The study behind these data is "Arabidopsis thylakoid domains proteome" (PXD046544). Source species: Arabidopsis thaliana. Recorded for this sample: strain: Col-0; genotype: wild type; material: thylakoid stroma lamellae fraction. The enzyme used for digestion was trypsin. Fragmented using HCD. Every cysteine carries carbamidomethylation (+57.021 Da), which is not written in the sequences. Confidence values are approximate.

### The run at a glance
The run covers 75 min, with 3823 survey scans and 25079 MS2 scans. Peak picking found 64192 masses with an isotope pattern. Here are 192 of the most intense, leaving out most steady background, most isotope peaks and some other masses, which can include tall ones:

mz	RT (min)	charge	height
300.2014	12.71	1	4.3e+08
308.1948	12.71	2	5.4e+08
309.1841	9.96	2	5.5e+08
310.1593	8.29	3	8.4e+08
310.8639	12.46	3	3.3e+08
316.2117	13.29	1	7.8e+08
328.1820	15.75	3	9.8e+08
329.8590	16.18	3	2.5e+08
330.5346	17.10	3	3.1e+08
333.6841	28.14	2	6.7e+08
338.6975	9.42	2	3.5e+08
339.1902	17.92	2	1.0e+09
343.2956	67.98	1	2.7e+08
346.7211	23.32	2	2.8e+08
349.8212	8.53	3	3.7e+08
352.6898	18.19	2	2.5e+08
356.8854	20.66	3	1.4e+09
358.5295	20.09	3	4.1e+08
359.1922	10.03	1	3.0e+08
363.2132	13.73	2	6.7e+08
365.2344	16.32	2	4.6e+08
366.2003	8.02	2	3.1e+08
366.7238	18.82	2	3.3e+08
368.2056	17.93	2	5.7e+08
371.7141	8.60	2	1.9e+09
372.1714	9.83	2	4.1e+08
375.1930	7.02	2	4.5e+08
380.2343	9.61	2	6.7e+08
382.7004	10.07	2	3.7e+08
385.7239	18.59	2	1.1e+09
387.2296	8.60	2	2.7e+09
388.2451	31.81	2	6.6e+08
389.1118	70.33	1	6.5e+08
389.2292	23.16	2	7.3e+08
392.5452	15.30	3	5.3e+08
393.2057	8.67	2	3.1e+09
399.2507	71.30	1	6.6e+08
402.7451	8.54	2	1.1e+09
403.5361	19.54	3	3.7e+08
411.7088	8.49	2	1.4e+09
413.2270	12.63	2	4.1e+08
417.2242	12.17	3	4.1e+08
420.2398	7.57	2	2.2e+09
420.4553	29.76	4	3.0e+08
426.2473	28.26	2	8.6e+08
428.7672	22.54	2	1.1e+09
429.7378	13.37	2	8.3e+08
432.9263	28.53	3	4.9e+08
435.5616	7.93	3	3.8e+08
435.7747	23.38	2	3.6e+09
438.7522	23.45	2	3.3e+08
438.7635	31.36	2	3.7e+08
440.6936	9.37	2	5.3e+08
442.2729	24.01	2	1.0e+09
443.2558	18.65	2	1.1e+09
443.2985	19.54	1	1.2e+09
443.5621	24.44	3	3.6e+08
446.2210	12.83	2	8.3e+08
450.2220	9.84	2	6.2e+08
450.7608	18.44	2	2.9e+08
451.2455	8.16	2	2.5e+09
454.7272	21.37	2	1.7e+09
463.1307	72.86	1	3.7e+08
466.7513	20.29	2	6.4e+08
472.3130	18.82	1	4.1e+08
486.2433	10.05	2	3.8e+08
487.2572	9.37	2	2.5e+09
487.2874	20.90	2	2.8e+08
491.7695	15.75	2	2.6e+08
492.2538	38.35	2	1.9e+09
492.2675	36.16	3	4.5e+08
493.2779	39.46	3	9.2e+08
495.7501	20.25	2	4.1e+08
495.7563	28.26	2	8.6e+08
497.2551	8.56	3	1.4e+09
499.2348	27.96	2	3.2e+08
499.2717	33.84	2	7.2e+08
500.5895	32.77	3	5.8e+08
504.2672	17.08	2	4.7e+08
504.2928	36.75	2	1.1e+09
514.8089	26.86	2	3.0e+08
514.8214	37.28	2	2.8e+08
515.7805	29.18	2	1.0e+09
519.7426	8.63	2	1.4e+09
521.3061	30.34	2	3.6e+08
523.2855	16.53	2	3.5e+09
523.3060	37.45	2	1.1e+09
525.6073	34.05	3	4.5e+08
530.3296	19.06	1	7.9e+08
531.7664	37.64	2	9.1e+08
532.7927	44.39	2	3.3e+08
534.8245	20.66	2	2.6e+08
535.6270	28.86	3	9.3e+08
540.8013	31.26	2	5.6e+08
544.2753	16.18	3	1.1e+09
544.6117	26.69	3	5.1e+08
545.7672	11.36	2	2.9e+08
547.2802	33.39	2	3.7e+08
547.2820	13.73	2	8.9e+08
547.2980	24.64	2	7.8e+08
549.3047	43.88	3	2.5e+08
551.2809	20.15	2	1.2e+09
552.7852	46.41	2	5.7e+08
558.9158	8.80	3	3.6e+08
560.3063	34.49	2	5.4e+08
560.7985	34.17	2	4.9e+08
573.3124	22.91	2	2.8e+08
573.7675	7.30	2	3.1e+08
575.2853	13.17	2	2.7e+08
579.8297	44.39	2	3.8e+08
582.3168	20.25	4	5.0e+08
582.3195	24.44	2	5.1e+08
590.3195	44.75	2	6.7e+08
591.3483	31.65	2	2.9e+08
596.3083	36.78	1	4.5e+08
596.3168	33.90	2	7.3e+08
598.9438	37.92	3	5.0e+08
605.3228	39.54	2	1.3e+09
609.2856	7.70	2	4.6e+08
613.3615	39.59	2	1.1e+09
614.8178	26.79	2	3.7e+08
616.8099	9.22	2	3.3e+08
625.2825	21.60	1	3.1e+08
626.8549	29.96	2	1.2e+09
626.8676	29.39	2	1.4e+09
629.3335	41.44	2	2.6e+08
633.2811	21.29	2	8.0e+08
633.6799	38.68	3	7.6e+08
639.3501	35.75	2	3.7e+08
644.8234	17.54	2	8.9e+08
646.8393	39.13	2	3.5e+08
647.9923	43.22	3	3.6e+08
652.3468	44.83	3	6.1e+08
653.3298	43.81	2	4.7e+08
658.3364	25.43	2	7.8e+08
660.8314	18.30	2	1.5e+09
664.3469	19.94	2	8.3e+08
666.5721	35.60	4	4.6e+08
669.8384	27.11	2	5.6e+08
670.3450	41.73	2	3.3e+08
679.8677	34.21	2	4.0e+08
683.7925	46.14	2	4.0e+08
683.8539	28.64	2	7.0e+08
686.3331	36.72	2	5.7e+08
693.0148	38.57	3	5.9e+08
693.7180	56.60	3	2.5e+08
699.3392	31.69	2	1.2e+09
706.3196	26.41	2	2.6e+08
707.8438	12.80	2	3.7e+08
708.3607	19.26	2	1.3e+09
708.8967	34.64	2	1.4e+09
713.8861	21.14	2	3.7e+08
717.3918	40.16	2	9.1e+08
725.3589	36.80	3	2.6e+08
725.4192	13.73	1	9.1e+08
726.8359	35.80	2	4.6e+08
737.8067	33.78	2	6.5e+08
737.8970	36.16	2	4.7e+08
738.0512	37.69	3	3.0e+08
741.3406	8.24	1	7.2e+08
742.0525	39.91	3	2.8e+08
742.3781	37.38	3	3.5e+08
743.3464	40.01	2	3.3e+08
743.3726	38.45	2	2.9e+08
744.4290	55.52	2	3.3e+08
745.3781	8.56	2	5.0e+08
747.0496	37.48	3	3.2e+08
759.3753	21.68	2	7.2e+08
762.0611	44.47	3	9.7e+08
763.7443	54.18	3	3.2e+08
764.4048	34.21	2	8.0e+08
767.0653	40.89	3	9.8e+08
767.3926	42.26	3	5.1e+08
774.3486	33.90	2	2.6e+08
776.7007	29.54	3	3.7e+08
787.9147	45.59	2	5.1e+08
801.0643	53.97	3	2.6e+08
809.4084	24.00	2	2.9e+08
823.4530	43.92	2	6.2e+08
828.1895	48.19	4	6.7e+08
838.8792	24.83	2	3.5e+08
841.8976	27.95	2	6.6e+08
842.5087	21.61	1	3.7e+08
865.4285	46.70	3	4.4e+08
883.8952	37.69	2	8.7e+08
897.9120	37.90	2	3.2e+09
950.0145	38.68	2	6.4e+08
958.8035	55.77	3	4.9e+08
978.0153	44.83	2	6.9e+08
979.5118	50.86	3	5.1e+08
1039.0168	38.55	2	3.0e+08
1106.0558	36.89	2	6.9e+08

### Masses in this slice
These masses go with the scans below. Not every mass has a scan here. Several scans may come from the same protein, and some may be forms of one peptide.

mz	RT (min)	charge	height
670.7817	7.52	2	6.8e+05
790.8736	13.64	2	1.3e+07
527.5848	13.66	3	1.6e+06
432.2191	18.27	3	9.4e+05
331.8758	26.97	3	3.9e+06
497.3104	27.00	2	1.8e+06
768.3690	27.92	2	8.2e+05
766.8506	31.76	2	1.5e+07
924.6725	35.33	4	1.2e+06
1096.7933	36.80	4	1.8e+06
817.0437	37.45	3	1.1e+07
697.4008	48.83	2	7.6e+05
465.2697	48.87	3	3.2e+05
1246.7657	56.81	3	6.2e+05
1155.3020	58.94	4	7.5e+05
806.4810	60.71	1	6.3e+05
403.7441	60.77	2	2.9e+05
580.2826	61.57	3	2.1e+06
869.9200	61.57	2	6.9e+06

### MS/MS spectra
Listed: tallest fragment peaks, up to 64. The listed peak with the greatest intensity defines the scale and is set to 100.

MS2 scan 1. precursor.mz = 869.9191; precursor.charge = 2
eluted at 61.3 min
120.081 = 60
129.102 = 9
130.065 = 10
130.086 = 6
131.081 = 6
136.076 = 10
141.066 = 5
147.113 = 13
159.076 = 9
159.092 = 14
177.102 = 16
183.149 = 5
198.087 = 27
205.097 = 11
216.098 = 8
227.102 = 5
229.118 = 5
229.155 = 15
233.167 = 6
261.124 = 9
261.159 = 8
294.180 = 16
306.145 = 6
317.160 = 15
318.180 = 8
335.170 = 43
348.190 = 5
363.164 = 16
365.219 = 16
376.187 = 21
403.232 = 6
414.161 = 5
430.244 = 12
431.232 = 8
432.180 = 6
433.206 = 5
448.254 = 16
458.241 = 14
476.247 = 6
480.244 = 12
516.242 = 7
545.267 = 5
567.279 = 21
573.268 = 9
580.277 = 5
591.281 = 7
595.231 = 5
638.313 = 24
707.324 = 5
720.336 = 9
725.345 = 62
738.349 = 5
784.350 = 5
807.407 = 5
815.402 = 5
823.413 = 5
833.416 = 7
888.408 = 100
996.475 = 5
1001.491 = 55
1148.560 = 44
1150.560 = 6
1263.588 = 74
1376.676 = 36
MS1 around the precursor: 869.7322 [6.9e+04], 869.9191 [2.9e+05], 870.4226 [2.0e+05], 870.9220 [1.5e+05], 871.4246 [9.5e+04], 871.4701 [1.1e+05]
Potential peptides:
1. GTGFLDFLYSASDAFK: 99%
Source protein: hypothetical protein (AN1_LOCUS6189, A0A654EN28)
Peak assignments: 888.408 (y8), 1263.588 (y11), 725.345 (y7), 120.081 (immonium F), 1001.491 (y9), 1148.560 (y10), 335.170 (a4), 1376.676 (y12), 198.087 (b3-H2O), 638.313 (y6), 376.187 (FLD internal), 567.279 (y5), 448.254 (a5), 363.164 (b4), 365.219 (y3), 294.180 (y2), 177.102 (GF-CO internal), 458.241 (b5-H2O), 147.113 (y1), 480.244 (y4), 205.097 (GF internal), 136.076 (immonium Y), 159.076 (b2), 720.336 (b7-H2O), 573.268 (b6-H2O), 129.102 (y1-H2O), 318.180 (GFL internal), 261.159 (FL internal), 216.098 (b3), 833.416 (b8-H2O), 591.281 (b6), 130.086 (y1-NH3), 131.081 (a2), 306.145 (TGF internal), 233.167 (FL-CO internal), 476.247 (b5), 433.206 (GFLD internal), 996.475 (b9-H2O), 141.066 (b2-H2O), 229.118 (LD internal), 738.349 (b7), 348.190 (y3-NH3)

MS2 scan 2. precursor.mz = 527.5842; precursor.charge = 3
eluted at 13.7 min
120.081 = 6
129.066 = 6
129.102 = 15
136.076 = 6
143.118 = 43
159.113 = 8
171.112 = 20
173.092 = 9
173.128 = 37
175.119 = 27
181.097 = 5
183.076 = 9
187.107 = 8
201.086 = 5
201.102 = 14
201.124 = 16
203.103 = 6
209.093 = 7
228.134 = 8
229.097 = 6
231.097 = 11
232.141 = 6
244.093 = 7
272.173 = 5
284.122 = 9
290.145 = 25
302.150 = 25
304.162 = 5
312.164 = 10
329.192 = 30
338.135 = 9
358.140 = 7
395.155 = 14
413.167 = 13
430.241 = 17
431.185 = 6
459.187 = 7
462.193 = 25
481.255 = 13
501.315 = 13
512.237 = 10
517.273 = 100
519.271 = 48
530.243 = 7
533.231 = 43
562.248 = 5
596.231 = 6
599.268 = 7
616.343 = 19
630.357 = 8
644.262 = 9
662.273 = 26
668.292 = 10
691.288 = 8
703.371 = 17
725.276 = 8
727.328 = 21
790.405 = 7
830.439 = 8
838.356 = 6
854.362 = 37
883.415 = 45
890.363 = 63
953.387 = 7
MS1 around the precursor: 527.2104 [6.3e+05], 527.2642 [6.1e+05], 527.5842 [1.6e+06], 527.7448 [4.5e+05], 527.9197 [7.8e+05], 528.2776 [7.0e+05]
Potential peptides:
1. EATEVSSSSSVSTPGR: 99%
Source protein: hypothetical protein (AN1_LOCUS6189, A0A654EN28)
Peak assignments: 517.273 (y5), 329.192 (y3), 175.119 (y1), 616.343 (y6), 430.241 (y4), 703.371 (y7), 413.167 (b4-H2O), 512.237 (b5-H2O), 312.164 (y3-NH3), 173.092 (a2), 183.076 (b2-H2O), 284.122 (b3-H2O), 790.405 (y8), 599.268 (b6-H2O), 530.243 (b5), 232.141 (y2), 201.086 (b2)

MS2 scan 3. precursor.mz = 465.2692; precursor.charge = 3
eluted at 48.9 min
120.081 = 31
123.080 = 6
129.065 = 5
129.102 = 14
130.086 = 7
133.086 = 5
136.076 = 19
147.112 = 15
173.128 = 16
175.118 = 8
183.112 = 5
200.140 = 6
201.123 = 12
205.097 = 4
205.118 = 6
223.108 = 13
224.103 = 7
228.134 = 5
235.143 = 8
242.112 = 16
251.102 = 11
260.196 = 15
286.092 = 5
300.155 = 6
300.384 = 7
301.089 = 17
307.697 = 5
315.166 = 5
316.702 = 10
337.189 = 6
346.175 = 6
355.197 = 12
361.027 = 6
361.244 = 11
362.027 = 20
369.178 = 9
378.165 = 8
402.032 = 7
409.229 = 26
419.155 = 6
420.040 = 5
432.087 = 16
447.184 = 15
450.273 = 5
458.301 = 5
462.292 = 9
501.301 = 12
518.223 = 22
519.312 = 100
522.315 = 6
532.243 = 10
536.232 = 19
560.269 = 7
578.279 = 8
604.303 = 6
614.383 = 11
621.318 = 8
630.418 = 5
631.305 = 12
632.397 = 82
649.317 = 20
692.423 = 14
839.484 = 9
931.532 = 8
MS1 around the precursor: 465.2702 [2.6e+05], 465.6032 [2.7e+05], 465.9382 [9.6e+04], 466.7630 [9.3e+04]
Potential peptides:
1. ISYVDAILGTTLK: 99%
Source protein: Uncharacterized protein (C24_LOCUS20762, A0A5S9Y0X2)
Peak assignments: 519.312 (y5), 632.397 (y6), 649.317 (b6), 136.076 (immonium Y), 173.128 (a2), 147.112 (y1), 260.196 (y2), 129.102 (y1-H2O), 223.108 (SY-CO internal), 501.301 (y5-H2O), 201.123 (b2), 631.305 (b6-H2O), 614.383 (y6-H2O), 251.102 (SY internal), 361.244 (y3), 316.702 (y6^2), 462.292 (y4), 578.279 (b5), 378.165 (YVD internal), 130.086 (y1-NH3), 560.269 (b5-H2O), 300.155 (DAI internal), 346.175 (b3-H2O), 307.697 (y6-H2O^2), 183.112 (b2-H2O)

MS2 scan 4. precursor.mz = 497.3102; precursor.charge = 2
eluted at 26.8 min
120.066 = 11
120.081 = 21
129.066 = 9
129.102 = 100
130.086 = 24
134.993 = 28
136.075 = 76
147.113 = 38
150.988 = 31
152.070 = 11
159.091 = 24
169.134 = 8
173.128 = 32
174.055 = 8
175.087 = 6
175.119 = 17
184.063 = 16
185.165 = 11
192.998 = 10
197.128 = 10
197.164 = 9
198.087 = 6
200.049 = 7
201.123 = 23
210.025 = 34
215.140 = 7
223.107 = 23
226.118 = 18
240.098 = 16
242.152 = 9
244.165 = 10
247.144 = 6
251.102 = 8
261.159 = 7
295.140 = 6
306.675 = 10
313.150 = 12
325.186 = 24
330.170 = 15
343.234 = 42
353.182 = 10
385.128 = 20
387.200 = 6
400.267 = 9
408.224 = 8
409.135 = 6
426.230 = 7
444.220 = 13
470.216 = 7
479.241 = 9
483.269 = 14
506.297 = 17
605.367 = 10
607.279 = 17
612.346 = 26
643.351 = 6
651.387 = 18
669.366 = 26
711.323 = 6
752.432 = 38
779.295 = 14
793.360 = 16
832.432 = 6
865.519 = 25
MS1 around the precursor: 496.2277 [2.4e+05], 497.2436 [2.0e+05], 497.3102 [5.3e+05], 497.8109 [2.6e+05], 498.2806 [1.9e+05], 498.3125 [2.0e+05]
Potential peptides:
1. KLFVYPVK: 99%
Source protein: hypothetical protein (AN1_LOCUS6189, A0A654EN28)
Peak assignments: 129.102 (y1-H2O), 136.075 (immonium Y), 343.234 (y3), 147.113 (y1), 752.432 (y6), 865.519 (y7), 130.086 (y1-NH3), 120.081 (immonium F), 651.387 (b5), 506.297 (y4), 605.367 (y5)

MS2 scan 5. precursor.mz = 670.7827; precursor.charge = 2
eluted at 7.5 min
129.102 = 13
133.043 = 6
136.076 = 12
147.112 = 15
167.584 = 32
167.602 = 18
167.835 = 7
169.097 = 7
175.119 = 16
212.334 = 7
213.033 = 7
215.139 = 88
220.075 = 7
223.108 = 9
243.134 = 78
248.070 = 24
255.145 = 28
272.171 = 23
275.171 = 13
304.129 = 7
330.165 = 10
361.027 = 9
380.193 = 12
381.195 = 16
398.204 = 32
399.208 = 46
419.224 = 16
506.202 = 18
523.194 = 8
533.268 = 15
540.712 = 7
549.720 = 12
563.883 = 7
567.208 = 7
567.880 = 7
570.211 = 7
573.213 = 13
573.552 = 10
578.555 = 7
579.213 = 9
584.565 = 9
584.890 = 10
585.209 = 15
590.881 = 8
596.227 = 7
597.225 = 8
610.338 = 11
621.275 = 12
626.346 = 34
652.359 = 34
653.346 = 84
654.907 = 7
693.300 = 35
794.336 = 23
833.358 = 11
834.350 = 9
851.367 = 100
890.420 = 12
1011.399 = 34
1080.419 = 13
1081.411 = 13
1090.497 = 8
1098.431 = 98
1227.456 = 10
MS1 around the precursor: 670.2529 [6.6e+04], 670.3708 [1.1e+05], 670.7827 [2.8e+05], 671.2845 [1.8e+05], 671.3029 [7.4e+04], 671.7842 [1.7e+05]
Potential peptides:
1. LESCGTCNGSGAK: 99%
Source protein: Uncharacterized protein (C24_LOCUS20762, A0A5S9Y0X2)
Peak assignments: 851.367 (y9), 1098.431 (y11), 215.139 (a2), 243.134 (b2), 693.300 (y7), 1011.399 (y10), 248.070 (SC internal), 506.202 (y10^2), 419.224 (y5), 147.112 (y1), 533.268 (y6), 129.102 (y1-H2O), 275.171 (y3), 1081.411 (y11-NH3), 1080.419 (y11-H2O), 549.720 (y11^2), 833.358 (y9-H2O), 330.165 (b3), 834.350 (y9-NH3), 540.712 (y11-H2O^2), 220.075 (SC-CO internal), 133.043 (immonium C(cam))

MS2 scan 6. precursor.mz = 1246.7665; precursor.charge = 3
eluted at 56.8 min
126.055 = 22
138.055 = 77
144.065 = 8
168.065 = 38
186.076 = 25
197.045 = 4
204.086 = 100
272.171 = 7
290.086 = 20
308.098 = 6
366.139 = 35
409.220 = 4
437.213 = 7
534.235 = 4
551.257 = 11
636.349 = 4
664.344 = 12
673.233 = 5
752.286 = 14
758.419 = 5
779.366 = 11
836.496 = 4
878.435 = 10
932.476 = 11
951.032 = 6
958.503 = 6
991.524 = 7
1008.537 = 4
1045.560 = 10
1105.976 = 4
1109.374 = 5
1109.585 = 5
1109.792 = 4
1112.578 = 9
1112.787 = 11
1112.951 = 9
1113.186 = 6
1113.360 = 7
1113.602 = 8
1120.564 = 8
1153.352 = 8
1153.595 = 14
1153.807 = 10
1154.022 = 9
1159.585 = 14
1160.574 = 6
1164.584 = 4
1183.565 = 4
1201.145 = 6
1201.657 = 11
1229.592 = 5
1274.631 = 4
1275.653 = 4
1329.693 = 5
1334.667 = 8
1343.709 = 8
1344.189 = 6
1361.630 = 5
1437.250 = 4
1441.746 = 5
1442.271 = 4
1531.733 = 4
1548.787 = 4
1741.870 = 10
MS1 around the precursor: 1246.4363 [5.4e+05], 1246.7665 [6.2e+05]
Potential peptides: no confident match

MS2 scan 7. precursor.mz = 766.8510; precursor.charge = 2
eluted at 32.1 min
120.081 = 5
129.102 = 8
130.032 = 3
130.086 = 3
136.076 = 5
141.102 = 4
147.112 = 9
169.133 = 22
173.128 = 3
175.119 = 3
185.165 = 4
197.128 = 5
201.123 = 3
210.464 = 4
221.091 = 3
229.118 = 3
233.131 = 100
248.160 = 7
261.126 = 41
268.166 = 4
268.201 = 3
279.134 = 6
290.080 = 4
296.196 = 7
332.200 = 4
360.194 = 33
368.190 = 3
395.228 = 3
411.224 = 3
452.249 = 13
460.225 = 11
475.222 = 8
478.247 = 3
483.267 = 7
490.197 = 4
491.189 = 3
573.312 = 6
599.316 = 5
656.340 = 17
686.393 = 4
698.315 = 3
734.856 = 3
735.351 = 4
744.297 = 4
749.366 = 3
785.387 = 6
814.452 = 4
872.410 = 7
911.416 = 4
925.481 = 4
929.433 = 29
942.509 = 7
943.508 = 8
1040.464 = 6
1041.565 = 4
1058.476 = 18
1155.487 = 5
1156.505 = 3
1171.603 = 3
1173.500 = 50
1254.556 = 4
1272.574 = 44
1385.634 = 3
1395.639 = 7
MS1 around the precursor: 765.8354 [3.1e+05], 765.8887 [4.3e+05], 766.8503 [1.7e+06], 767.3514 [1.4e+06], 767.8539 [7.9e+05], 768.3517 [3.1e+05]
Potential peptides:
1. M(+15.99)IVDEGSEGFGFTK: 99%
Source protein: hypothetical protein (AN1_LOCUS6189, A0A654EN28)
Peak assignments: 233.131 (a2), 1173.500 (y11), 1272.574 (y12), 261.126 (b2), 360.194 (b3), 929.433 (y9), 1058.476 (y10), 656.340 (y6), 452.249 (y4), 147.112 (y1), 475.222 (b4), 129.102 (y1-H2O), 872.410 (y8), 248.160 (y2), 296.196 (b3-CH4SO), 785.387 (y7), 1040.464 (y10-H2O), 197.128 (b2-CH4SO), 599.316 (y5), 120.081 (immonium F), 1155.487 (y11-H2O), 1254.556 (y12-H2O), 332.200 (a3), 911.416 (y9-H2O), 130.086 (y1-NH3), 395.228 (y3), 411.224 (b4-CH4SO)

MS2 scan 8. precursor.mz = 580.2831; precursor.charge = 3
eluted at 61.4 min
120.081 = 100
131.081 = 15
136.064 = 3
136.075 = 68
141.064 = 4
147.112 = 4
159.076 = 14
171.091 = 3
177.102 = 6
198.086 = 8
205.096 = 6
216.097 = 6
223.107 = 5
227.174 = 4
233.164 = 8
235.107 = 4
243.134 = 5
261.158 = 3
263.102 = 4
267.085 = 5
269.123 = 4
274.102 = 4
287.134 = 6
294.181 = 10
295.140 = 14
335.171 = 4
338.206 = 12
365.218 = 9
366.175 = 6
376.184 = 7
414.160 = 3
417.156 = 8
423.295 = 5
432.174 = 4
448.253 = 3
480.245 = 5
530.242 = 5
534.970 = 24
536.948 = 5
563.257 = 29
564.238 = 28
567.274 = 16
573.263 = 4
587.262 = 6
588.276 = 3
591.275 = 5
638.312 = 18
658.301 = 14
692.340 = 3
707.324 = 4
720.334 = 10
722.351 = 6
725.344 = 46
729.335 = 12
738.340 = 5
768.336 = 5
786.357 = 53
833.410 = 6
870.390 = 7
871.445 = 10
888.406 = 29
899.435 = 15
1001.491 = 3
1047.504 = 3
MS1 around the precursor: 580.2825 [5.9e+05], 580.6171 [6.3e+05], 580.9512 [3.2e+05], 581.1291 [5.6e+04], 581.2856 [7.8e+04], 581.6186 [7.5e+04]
The same neutral mass as scan 1, in a different charge state and at about the same time. Recurring here: scan 1's y2, y3, y4, y5, y6, y7, y8 and y9.
Potential peptides:
1. GTGFLDFLYSASDAFK: 99%
Source protein: hypothetical protein (AN1_LOCUS6189, A0A654EN28)
Peak assignments: 120.081 (immonium F), 136.075 (immonium Y), 725.344 (y7), 888.406 (y8), 638.312 (y6), 567.274 (y5), 131.081 (a2), 159.076 (b2), 720.334 (b7-H2O), 294.181 (y2), 365.218 (y3), 198.086 (b3-H2O), 233.164 (FL-CO internal), 376.184 (FLD internal), 870.390 (y8-H2O), 177.102 (GF-CO internal), 833.410 (b8-H2O), 205.096 (GF internal), 216.097 (b3), 738.340 (b7), 591.275 (b6), 480.245 (y4), 274.102 (ASD internal), 235.107 (DF-CO internal), 147.112 (y1), 573.263 (b6-H2O), 141.064 (b2-H2O), 263.102 (DF internal), 1001.491 (y9), 261.158 (FL internal)

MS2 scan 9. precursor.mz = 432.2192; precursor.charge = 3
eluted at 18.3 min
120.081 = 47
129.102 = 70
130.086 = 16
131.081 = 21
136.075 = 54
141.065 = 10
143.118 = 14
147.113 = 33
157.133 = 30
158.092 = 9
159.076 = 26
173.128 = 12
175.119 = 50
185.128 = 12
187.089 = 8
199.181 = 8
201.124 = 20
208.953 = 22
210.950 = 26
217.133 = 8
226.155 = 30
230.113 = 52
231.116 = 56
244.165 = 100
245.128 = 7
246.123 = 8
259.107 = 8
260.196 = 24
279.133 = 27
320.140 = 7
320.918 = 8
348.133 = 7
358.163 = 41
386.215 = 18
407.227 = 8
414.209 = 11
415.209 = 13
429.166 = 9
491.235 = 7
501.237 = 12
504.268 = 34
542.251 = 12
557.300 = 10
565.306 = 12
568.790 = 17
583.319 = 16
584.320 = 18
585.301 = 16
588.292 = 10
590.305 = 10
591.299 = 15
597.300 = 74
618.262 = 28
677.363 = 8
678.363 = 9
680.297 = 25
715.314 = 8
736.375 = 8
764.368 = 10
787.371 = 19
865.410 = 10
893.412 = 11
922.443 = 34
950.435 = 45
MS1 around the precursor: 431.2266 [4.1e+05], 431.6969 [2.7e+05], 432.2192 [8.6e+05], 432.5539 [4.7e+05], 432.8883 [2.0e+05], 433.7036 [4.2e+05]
Potential peptides:
1. TGEIREW(+15.99)YPK: 75%
Source protein: hypothetical protein (AN1_LOCUS6189, A0A654EN28), if the peptide is right
Peak assignments: 244.165 (y2), 597.300 (y9^2), 129.102 (y1-H2O), 136.075 (immonium Y), 504.268 (y7^2), 147.113 (y1), 226.155 (y2-H2O), 159.076 (b2), 131.081 (a2), 568.790 (y8^2), 130.086 (y1-NH3), 588.292 (y9-H2O^2), 141.065 (b2-H2O), 557.300 (b5), 407.227 (y3)

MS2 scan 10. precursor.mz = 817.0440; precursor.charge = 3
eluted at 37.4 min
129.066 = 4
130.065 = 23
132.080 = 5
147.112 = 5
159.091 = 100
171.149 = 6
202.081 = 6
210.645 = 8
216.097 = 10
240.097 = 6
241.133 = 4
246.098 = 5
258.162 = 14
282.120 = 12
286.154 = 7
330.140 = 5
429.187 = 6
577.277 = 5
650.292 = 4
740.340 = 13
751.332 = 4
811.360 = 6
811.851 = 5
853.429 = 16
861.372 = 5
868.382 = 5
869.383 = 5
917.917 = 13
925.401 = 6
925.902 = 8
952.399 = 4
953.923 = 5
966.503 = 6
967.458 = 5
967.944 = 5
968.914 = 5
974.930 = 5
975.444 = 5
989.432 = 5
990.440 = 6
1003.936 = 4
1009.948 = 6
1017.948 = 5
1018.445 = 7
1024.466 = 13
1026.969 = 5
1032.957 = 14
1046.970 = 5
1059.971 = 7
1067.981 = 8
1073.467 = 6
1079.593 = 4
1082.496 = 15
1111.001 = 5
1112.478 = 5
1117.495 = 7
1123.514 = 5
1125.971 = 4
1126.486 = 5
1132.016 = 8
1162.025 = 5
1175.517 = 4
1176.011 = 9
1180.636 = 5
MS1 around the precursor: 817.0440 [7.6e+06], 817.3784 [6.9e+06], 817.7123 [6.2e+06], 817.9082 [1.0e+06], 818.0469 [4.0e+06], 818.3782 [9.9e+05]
Potential peptides: unidentified

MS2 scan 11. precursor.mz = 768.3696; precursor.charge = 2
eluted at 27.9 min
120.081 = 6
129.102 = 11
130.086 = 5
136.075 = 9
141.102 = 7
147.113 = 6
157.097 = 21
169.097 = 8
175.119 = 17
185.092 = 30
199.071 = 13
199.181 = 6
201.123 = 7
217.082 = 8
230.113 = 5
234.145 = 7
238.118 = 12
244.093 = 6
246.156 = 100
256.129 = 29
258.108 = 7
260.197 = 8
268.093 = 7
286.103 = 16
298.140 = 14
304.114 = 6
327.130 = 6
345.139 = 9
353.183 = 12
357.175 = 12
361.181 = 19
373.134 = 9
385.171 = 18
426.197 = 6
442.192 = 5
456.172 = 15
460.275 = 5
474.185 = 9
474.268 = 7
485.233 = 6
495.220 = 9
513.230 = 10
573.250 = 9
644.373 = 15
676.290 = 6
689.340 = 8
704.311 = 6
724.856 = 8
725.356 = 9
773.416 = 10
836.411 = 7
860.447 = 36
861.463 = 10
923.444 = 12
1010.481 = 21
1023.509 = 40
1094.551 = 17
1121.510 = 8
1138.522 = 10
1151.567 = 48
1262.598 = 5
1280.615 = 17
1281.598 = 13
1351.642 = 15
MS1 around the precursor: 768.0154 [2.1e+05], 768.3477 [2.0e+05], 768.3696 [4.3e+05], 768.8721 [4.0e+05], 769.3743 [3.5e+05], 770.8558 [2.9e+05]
Potential peptides:
1. SPAEGAYSEGLLN(+0.98)AR: 99%
Source protein: hypothetical protein (AN1_LOCUS6189, A0A654EN28)
Peak assignments: 246.156 (y2), 1151.567 (y11), 1023.509 (y9), 860.447 (y8), 185.092 (b2), 256.129 (b3), 157.097 (a2), 361.181 (y3), 385.171 (b4), 175.119 (y1), 1094.551 (y10), 1280.615 (y12), 644.373 (y6), 1351.642 (y13), 298.140 (PAE internal), 199.071 (SE-H2O internal), 238.118 (b3-H2O), 357.175 (a4), 773.416 (y7), 513.230 (b6), 495.220 (b6-H2O), 136.075 (immonium Y), 725.356 (y14^2 isotope), 724.856 (y14^2), 217.082 (SE internal), 169.097 (PA internal), 258.108 (AEG internal), 474.268 (y4), 141.102 (PA-CO internal), 676.290 (b7), 485.233 (a6), 426.197 (PAEGA internal), 1262.598 (y12-H2O), 442.192 (b5)

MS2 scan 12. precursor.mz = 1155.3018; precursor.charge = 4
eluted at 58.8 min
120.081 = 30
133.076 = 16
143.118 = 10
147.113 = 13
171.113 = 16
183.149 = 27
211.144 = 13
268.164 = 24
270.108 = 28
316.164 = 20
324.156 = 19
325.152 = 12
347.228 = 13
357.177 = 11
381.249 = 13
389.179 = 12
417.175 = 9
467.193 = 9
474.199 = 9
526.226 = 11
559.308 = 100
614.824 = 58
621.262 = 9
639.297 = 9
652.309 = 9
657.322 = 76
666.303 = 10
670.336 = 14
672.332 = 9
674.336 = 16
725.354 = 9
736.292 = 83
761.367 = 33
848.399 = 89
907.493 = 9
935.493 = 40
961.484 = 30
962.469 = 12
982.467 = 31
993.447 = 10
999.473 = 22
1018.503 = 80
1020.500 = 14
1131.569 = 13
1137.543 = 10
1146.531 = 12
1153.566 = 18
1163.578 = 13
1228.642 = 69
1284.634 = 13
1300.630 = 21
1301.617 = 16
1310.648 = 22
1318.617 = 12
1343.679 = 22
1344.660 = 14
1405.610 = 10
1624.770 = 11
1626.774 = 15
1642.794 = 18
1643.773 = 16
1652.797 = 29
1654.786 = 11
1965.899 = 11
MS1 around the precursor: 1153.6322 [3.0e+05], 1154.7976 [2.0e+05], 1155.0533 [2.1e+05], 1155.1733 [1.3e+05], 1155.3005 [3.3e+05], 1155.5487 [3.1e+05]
Potential peptides: unassigned

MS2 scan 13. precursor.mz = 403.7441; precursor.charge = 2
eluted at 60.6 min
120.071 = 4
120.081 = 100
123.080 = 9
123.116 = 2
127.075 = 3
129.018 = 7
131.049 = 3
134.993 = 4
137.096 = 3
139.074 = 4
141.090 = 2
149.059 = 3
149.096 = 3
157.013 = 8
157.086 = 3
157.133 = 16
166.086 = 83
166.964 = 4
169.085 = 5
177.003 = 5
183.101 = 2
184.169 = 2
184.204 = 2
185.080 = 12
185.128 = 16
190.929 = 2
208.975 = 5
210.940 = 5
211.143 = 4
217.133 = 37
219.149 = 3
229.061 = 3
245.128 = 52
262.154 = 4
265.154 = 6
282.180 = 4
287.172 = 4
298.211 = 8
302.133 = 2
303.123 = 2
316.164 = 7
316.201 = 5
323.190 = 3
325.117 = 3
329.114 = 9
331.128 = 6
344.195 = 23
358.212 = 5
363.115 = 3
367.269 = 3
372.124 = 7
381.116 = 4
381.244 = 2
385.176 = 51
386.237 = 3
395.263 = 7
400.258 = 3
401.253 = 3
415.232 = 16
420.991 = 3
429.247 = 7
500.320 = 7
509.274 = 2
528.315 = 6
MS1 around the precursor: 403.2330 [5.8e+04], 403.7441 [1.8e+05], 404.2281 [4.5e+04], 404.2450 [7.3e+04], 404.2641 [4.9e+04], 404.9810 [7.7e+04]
Potential peptides:
1. ALIPFVF: 90%
Source protein: 3-oxo-5-alpha-steroid 4-dehydrogenase family protein (At5g16010, Q9LFS3)
Peak assignments: 120.081 (immonium F), 166.086 (y1), 344.195 (PFV internal), 185.128 (b2), 157.133 (a2), 298.211 (b3), 395.263 (b4), 265.154 (y2), 358.212 (IPF internal), 367.269 (a4), 509.274 (y4)

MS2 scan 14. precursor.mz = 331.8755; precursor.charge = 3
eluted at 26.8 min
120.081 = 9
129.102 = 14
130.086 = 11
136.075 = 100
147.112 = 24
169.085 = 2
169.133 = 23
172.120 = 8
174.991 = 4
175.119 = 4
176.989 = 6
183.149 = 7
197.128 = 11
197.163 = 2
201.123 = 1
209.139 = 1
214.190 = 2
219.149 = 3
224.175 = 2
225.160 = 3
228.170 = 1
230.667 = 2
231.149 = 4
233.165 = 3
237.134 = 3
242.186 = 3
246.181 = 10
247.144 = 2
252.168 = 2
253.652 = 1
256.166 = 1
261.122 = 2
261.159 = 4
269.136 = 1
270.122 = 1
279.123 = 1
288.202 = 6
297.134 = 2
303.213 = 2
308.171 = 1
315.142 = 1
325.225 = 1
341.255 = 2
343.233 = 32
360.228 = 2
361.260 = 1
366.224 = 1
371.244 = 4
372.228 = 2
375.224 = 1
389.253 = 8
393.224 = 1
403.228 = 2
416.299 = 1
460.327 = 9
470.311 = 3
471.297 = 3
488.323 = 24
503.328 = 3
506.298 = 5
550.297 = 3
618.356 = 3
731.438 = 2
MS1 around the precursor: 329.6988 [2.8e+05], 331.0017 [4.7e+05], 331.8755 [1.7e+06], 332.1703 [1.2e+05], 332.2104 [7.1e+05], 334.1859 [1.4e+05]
The same neutral mass as scan 4, at another charge and at about the same time. Shared peaks include scan 4's y1, y3 and y4.
Potential peptides:
1. KLFVYPVK: 99%
Source protein: hypothetical protein (AN1_LOCUS6189, A0A654EN28)
Peak assignments: 136.075 (immonium Y), 343.233 (y3), 488.323 (b4), 147.112 (y1), 169.133 (PV-CO internal), 129.102 (y1-H2O), 197.128 (PV internal), 130.086 (y1-NH3), 246.181 (y2), 460.327 (a4), 120.081 (immonium F), 389.253 (b3), 172.120 (y3^2), 506.298 (y4), 371.244 (b3-H2O), 261.159 (LF internal), 242.186 (b2), 219.149 (FV-CO internal), 470.311 (b4-H2O), 471.297 (b4-NH3), 225.160 (b2-NH3), 233.165 (LF-CO internal), 224.175 (b2-H2O), 214.190 (a2), 372.228 (b3-NH3), 247.144 (FV internal), 261.122 (YP internal), 360.228 (LFV internal), 361.260 (a3), 253.652 (y4^2), 228.170 (y2-H2O), 325.225 (y3-H2O)

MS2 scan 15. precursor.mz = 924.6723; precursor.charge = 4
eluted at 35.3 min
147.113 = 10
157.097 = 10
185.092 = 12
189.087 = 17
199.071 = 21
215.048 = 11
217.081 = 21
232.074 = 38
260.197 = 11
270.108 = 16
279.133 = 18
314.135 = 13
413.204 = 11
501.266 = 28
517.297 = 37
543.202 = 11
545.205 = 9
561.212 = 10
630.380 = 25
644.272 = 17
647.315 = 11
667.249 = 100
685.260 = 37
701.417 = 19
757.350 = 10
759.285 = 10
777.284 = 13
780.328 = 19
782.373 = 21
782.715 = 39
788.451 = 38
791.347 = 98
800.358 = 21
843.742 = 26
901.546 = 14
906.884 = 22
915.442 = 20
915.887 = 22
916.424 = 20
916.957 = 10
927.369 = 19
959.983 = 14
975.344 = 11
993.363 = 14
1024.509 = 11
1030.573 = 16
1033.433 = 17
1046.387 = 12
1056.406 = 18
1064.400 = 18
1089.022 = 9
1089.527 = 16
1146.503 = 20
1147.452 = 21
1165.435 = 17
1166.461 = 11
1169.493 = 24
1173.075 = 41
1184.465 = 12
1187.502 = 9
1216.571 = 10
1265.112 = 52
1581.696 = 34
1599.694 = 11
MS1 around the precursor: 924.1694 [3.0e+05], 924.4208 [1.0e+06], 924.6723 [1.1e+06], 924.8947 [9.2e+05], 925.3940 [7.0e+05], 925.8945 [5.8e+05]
Potential peptides:
1. DTAGSESESEATPSPAEESGSGEDKEVEISAIGAEIK isolated at M+2: 99%
Source protein: Preprotein translocase subunit SECE1 (SECE1, O23342)
Peak assignments: 1265.112 (y25^2), 1173.075 (y23^2), 788.451 (y8), 517.297 (y5), 501.266 (y14^3), 843.742 (y25^3), 630.380 (y6), 199.071 (b2-H2O), 782.373 (y23^3), 217.081 (b2), 701.417 (y7), 1064.400 (b11), 1165.435 (b12), 189.087 (a2), 1030.573 (y10), 1089.527 (y21^2 isotope), 270.108 (b3-H2O), 959.983 (y19^2), 993.363 (b10), 777.284 (b8), 185.092 (PS internal), 1046.387 (b11-H2O), 975.344 (b10-H2O), 1024.509 (y20^2), 543.202 (b6-H2O), 260.197 (y2), 147.113 (y1), 157.097 (PS-CO internal), 561.212 (b6), 1216.571 (y24^2), 759.285 (b8-H2O), 1089.022 (y21^2)

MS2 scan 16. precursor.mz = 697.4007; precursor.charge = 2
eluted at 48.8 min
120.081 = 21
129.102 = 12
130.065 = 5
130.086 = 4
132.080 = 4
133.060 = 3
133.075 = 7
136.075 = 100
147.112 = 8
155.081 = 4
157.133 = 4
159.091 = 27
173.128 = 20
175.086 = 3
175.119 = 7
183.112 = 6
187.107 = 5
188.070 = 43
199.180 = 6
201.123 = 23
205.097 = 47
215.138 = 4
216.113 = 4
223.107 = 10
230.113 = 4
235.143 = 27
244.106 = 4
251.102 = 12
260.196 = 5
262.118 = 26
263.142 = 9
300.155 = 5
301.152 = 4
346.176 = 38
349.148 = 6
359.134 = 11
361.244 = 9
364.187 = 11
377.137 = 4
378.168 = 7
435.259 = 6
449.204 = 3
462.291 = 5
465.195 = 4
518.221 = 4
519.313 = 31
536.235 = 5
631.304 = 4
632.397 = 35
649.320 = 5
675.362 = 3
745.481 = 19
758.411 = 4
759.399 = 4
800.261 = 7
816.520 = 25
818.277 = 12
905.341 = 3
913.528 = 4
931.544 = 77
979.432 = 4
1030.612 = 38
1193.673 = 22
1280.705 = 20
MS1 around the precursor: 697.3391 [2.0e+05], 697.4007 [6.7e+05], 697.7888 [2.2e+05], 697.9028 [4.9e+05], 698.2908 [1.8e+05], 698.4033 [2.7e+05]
The same neutral mass as scan 3, at another charge and at about the same time. Shared peaks include that scan's b2, b6, y1, y2, y3, y4, y5 and y6.
Potential peptides:
1. ISYVDAILGTTLK: 99%
Source protein: Uncharacterized protein (C24_LOCUS20762, A0A5S9Y0X2)
Peak assignments: 136.075 (immonium Y), 931.544 (y9), 346.176 (b3-H2O), 1030.612 (y10), 632.397 (y6), 519.313 (y5), 816.520 (y8), 201.123 (b2), 1193.673 (y11), 173.128 (a2), 1280.705 (y12), 745.481 (y7), 129.102 (y1-H2O), 251.102 (SY internal), 364.187 (b3), 223.107 (SY-CO internal), 361.244 (y3), 147.112 (y1), 378.168 (YVD internal), 183.112 (b2-H2O), 649.320 (b6), 462.291 (y4), 300.155 (DAI internal), 260.196 (y2), 631.304 (b6-H2O), 215.138 (TL internal), 130.086 (y1-NH3), 913.528 (y9-H2O), 465.195 (SYVD internal), 449.204 (YVDA internal)

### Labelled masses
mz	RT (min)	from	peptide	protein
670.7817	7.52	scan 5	LESCGTCNGSGAK	Uncharacterized protein (A0A5S9Y0X2)
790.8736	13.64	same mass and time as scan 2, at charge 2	EATEVSSSSSVSTPGR	hypothetical protein (A0A654EN28)
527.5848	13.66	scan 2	EATEVSSSSSVSTPGR	hypothetical protein (A0A654EN28)
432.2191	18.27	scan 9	TGEIREW(+15.99)YPK (uncertain)	hypothetical protein (A0A654EN28), if the peptide is right
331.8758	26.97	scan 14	KLFVYPVK	hypothetical protein (A0A654EN28)
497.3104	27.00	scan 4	KLFVYPVK	hypothetical protein (A0A654EN28)
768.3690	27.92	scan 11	SPAEGAYSEGLLN(+0.98)AR	hypothetical protein (A0A654EN28)
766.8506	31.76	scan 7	M(+15.99)IVDEGSEGFGFTK	hypothetical protein (A0A654EN28)
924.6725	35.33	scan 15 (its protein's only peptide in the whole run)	DTAGSESESEATPSPAEESGSGEDKEVEISAIGAEIK isolated at M+2	SECE1 (rests on one peptide)
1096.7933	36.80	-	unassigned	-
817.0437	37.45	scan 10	unassigned	-
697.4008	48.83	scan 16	ISYVDAILGTTLK	Uncharacterized protein (A0A5S9Y0X2)
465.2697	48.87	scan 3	ISYVDAILGTTLK	Uncharacterized protein (A0A5S9Y0X2)
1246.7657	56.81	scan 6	unassigned	-
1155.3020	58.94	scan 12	unassigned	-
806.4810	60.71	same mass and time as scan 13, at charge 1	ALIPFVF	3-oxo-5-alpha-steroid 4-dehydrogenase family protein (Q9LFS3)
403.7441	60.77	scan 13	ALIPFVF	3-oxo-5-alpha-steroid 4-dehydrogenase family protein (Q9LFS3)
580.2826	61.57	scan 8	GTGFLDFLYSASDAFK	hypothetical protein (A0A654EN28)
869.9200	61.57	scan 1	GTGFLDFLYSASDAFK	hypothetical protein (A0A654EN28)

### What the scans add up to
- Scans 1, 2, 4, 7, 8, 11 and 14: 5 peptides of hypothetical protein (AN1_LOCUS6189, A0A654EN28). These scans cover residues 64-79, 121-135, 177-184, 228-241 and 272-287 of its 287 residues. Scan 9 may belong here too.
- Scans 3, 5 and 16: 2 peptides of Uncharacterized protein (C24_LOCUS20762, A0A5S9Y0X2). These scans cover residues 246-258 and 377-389 of its 466 residues.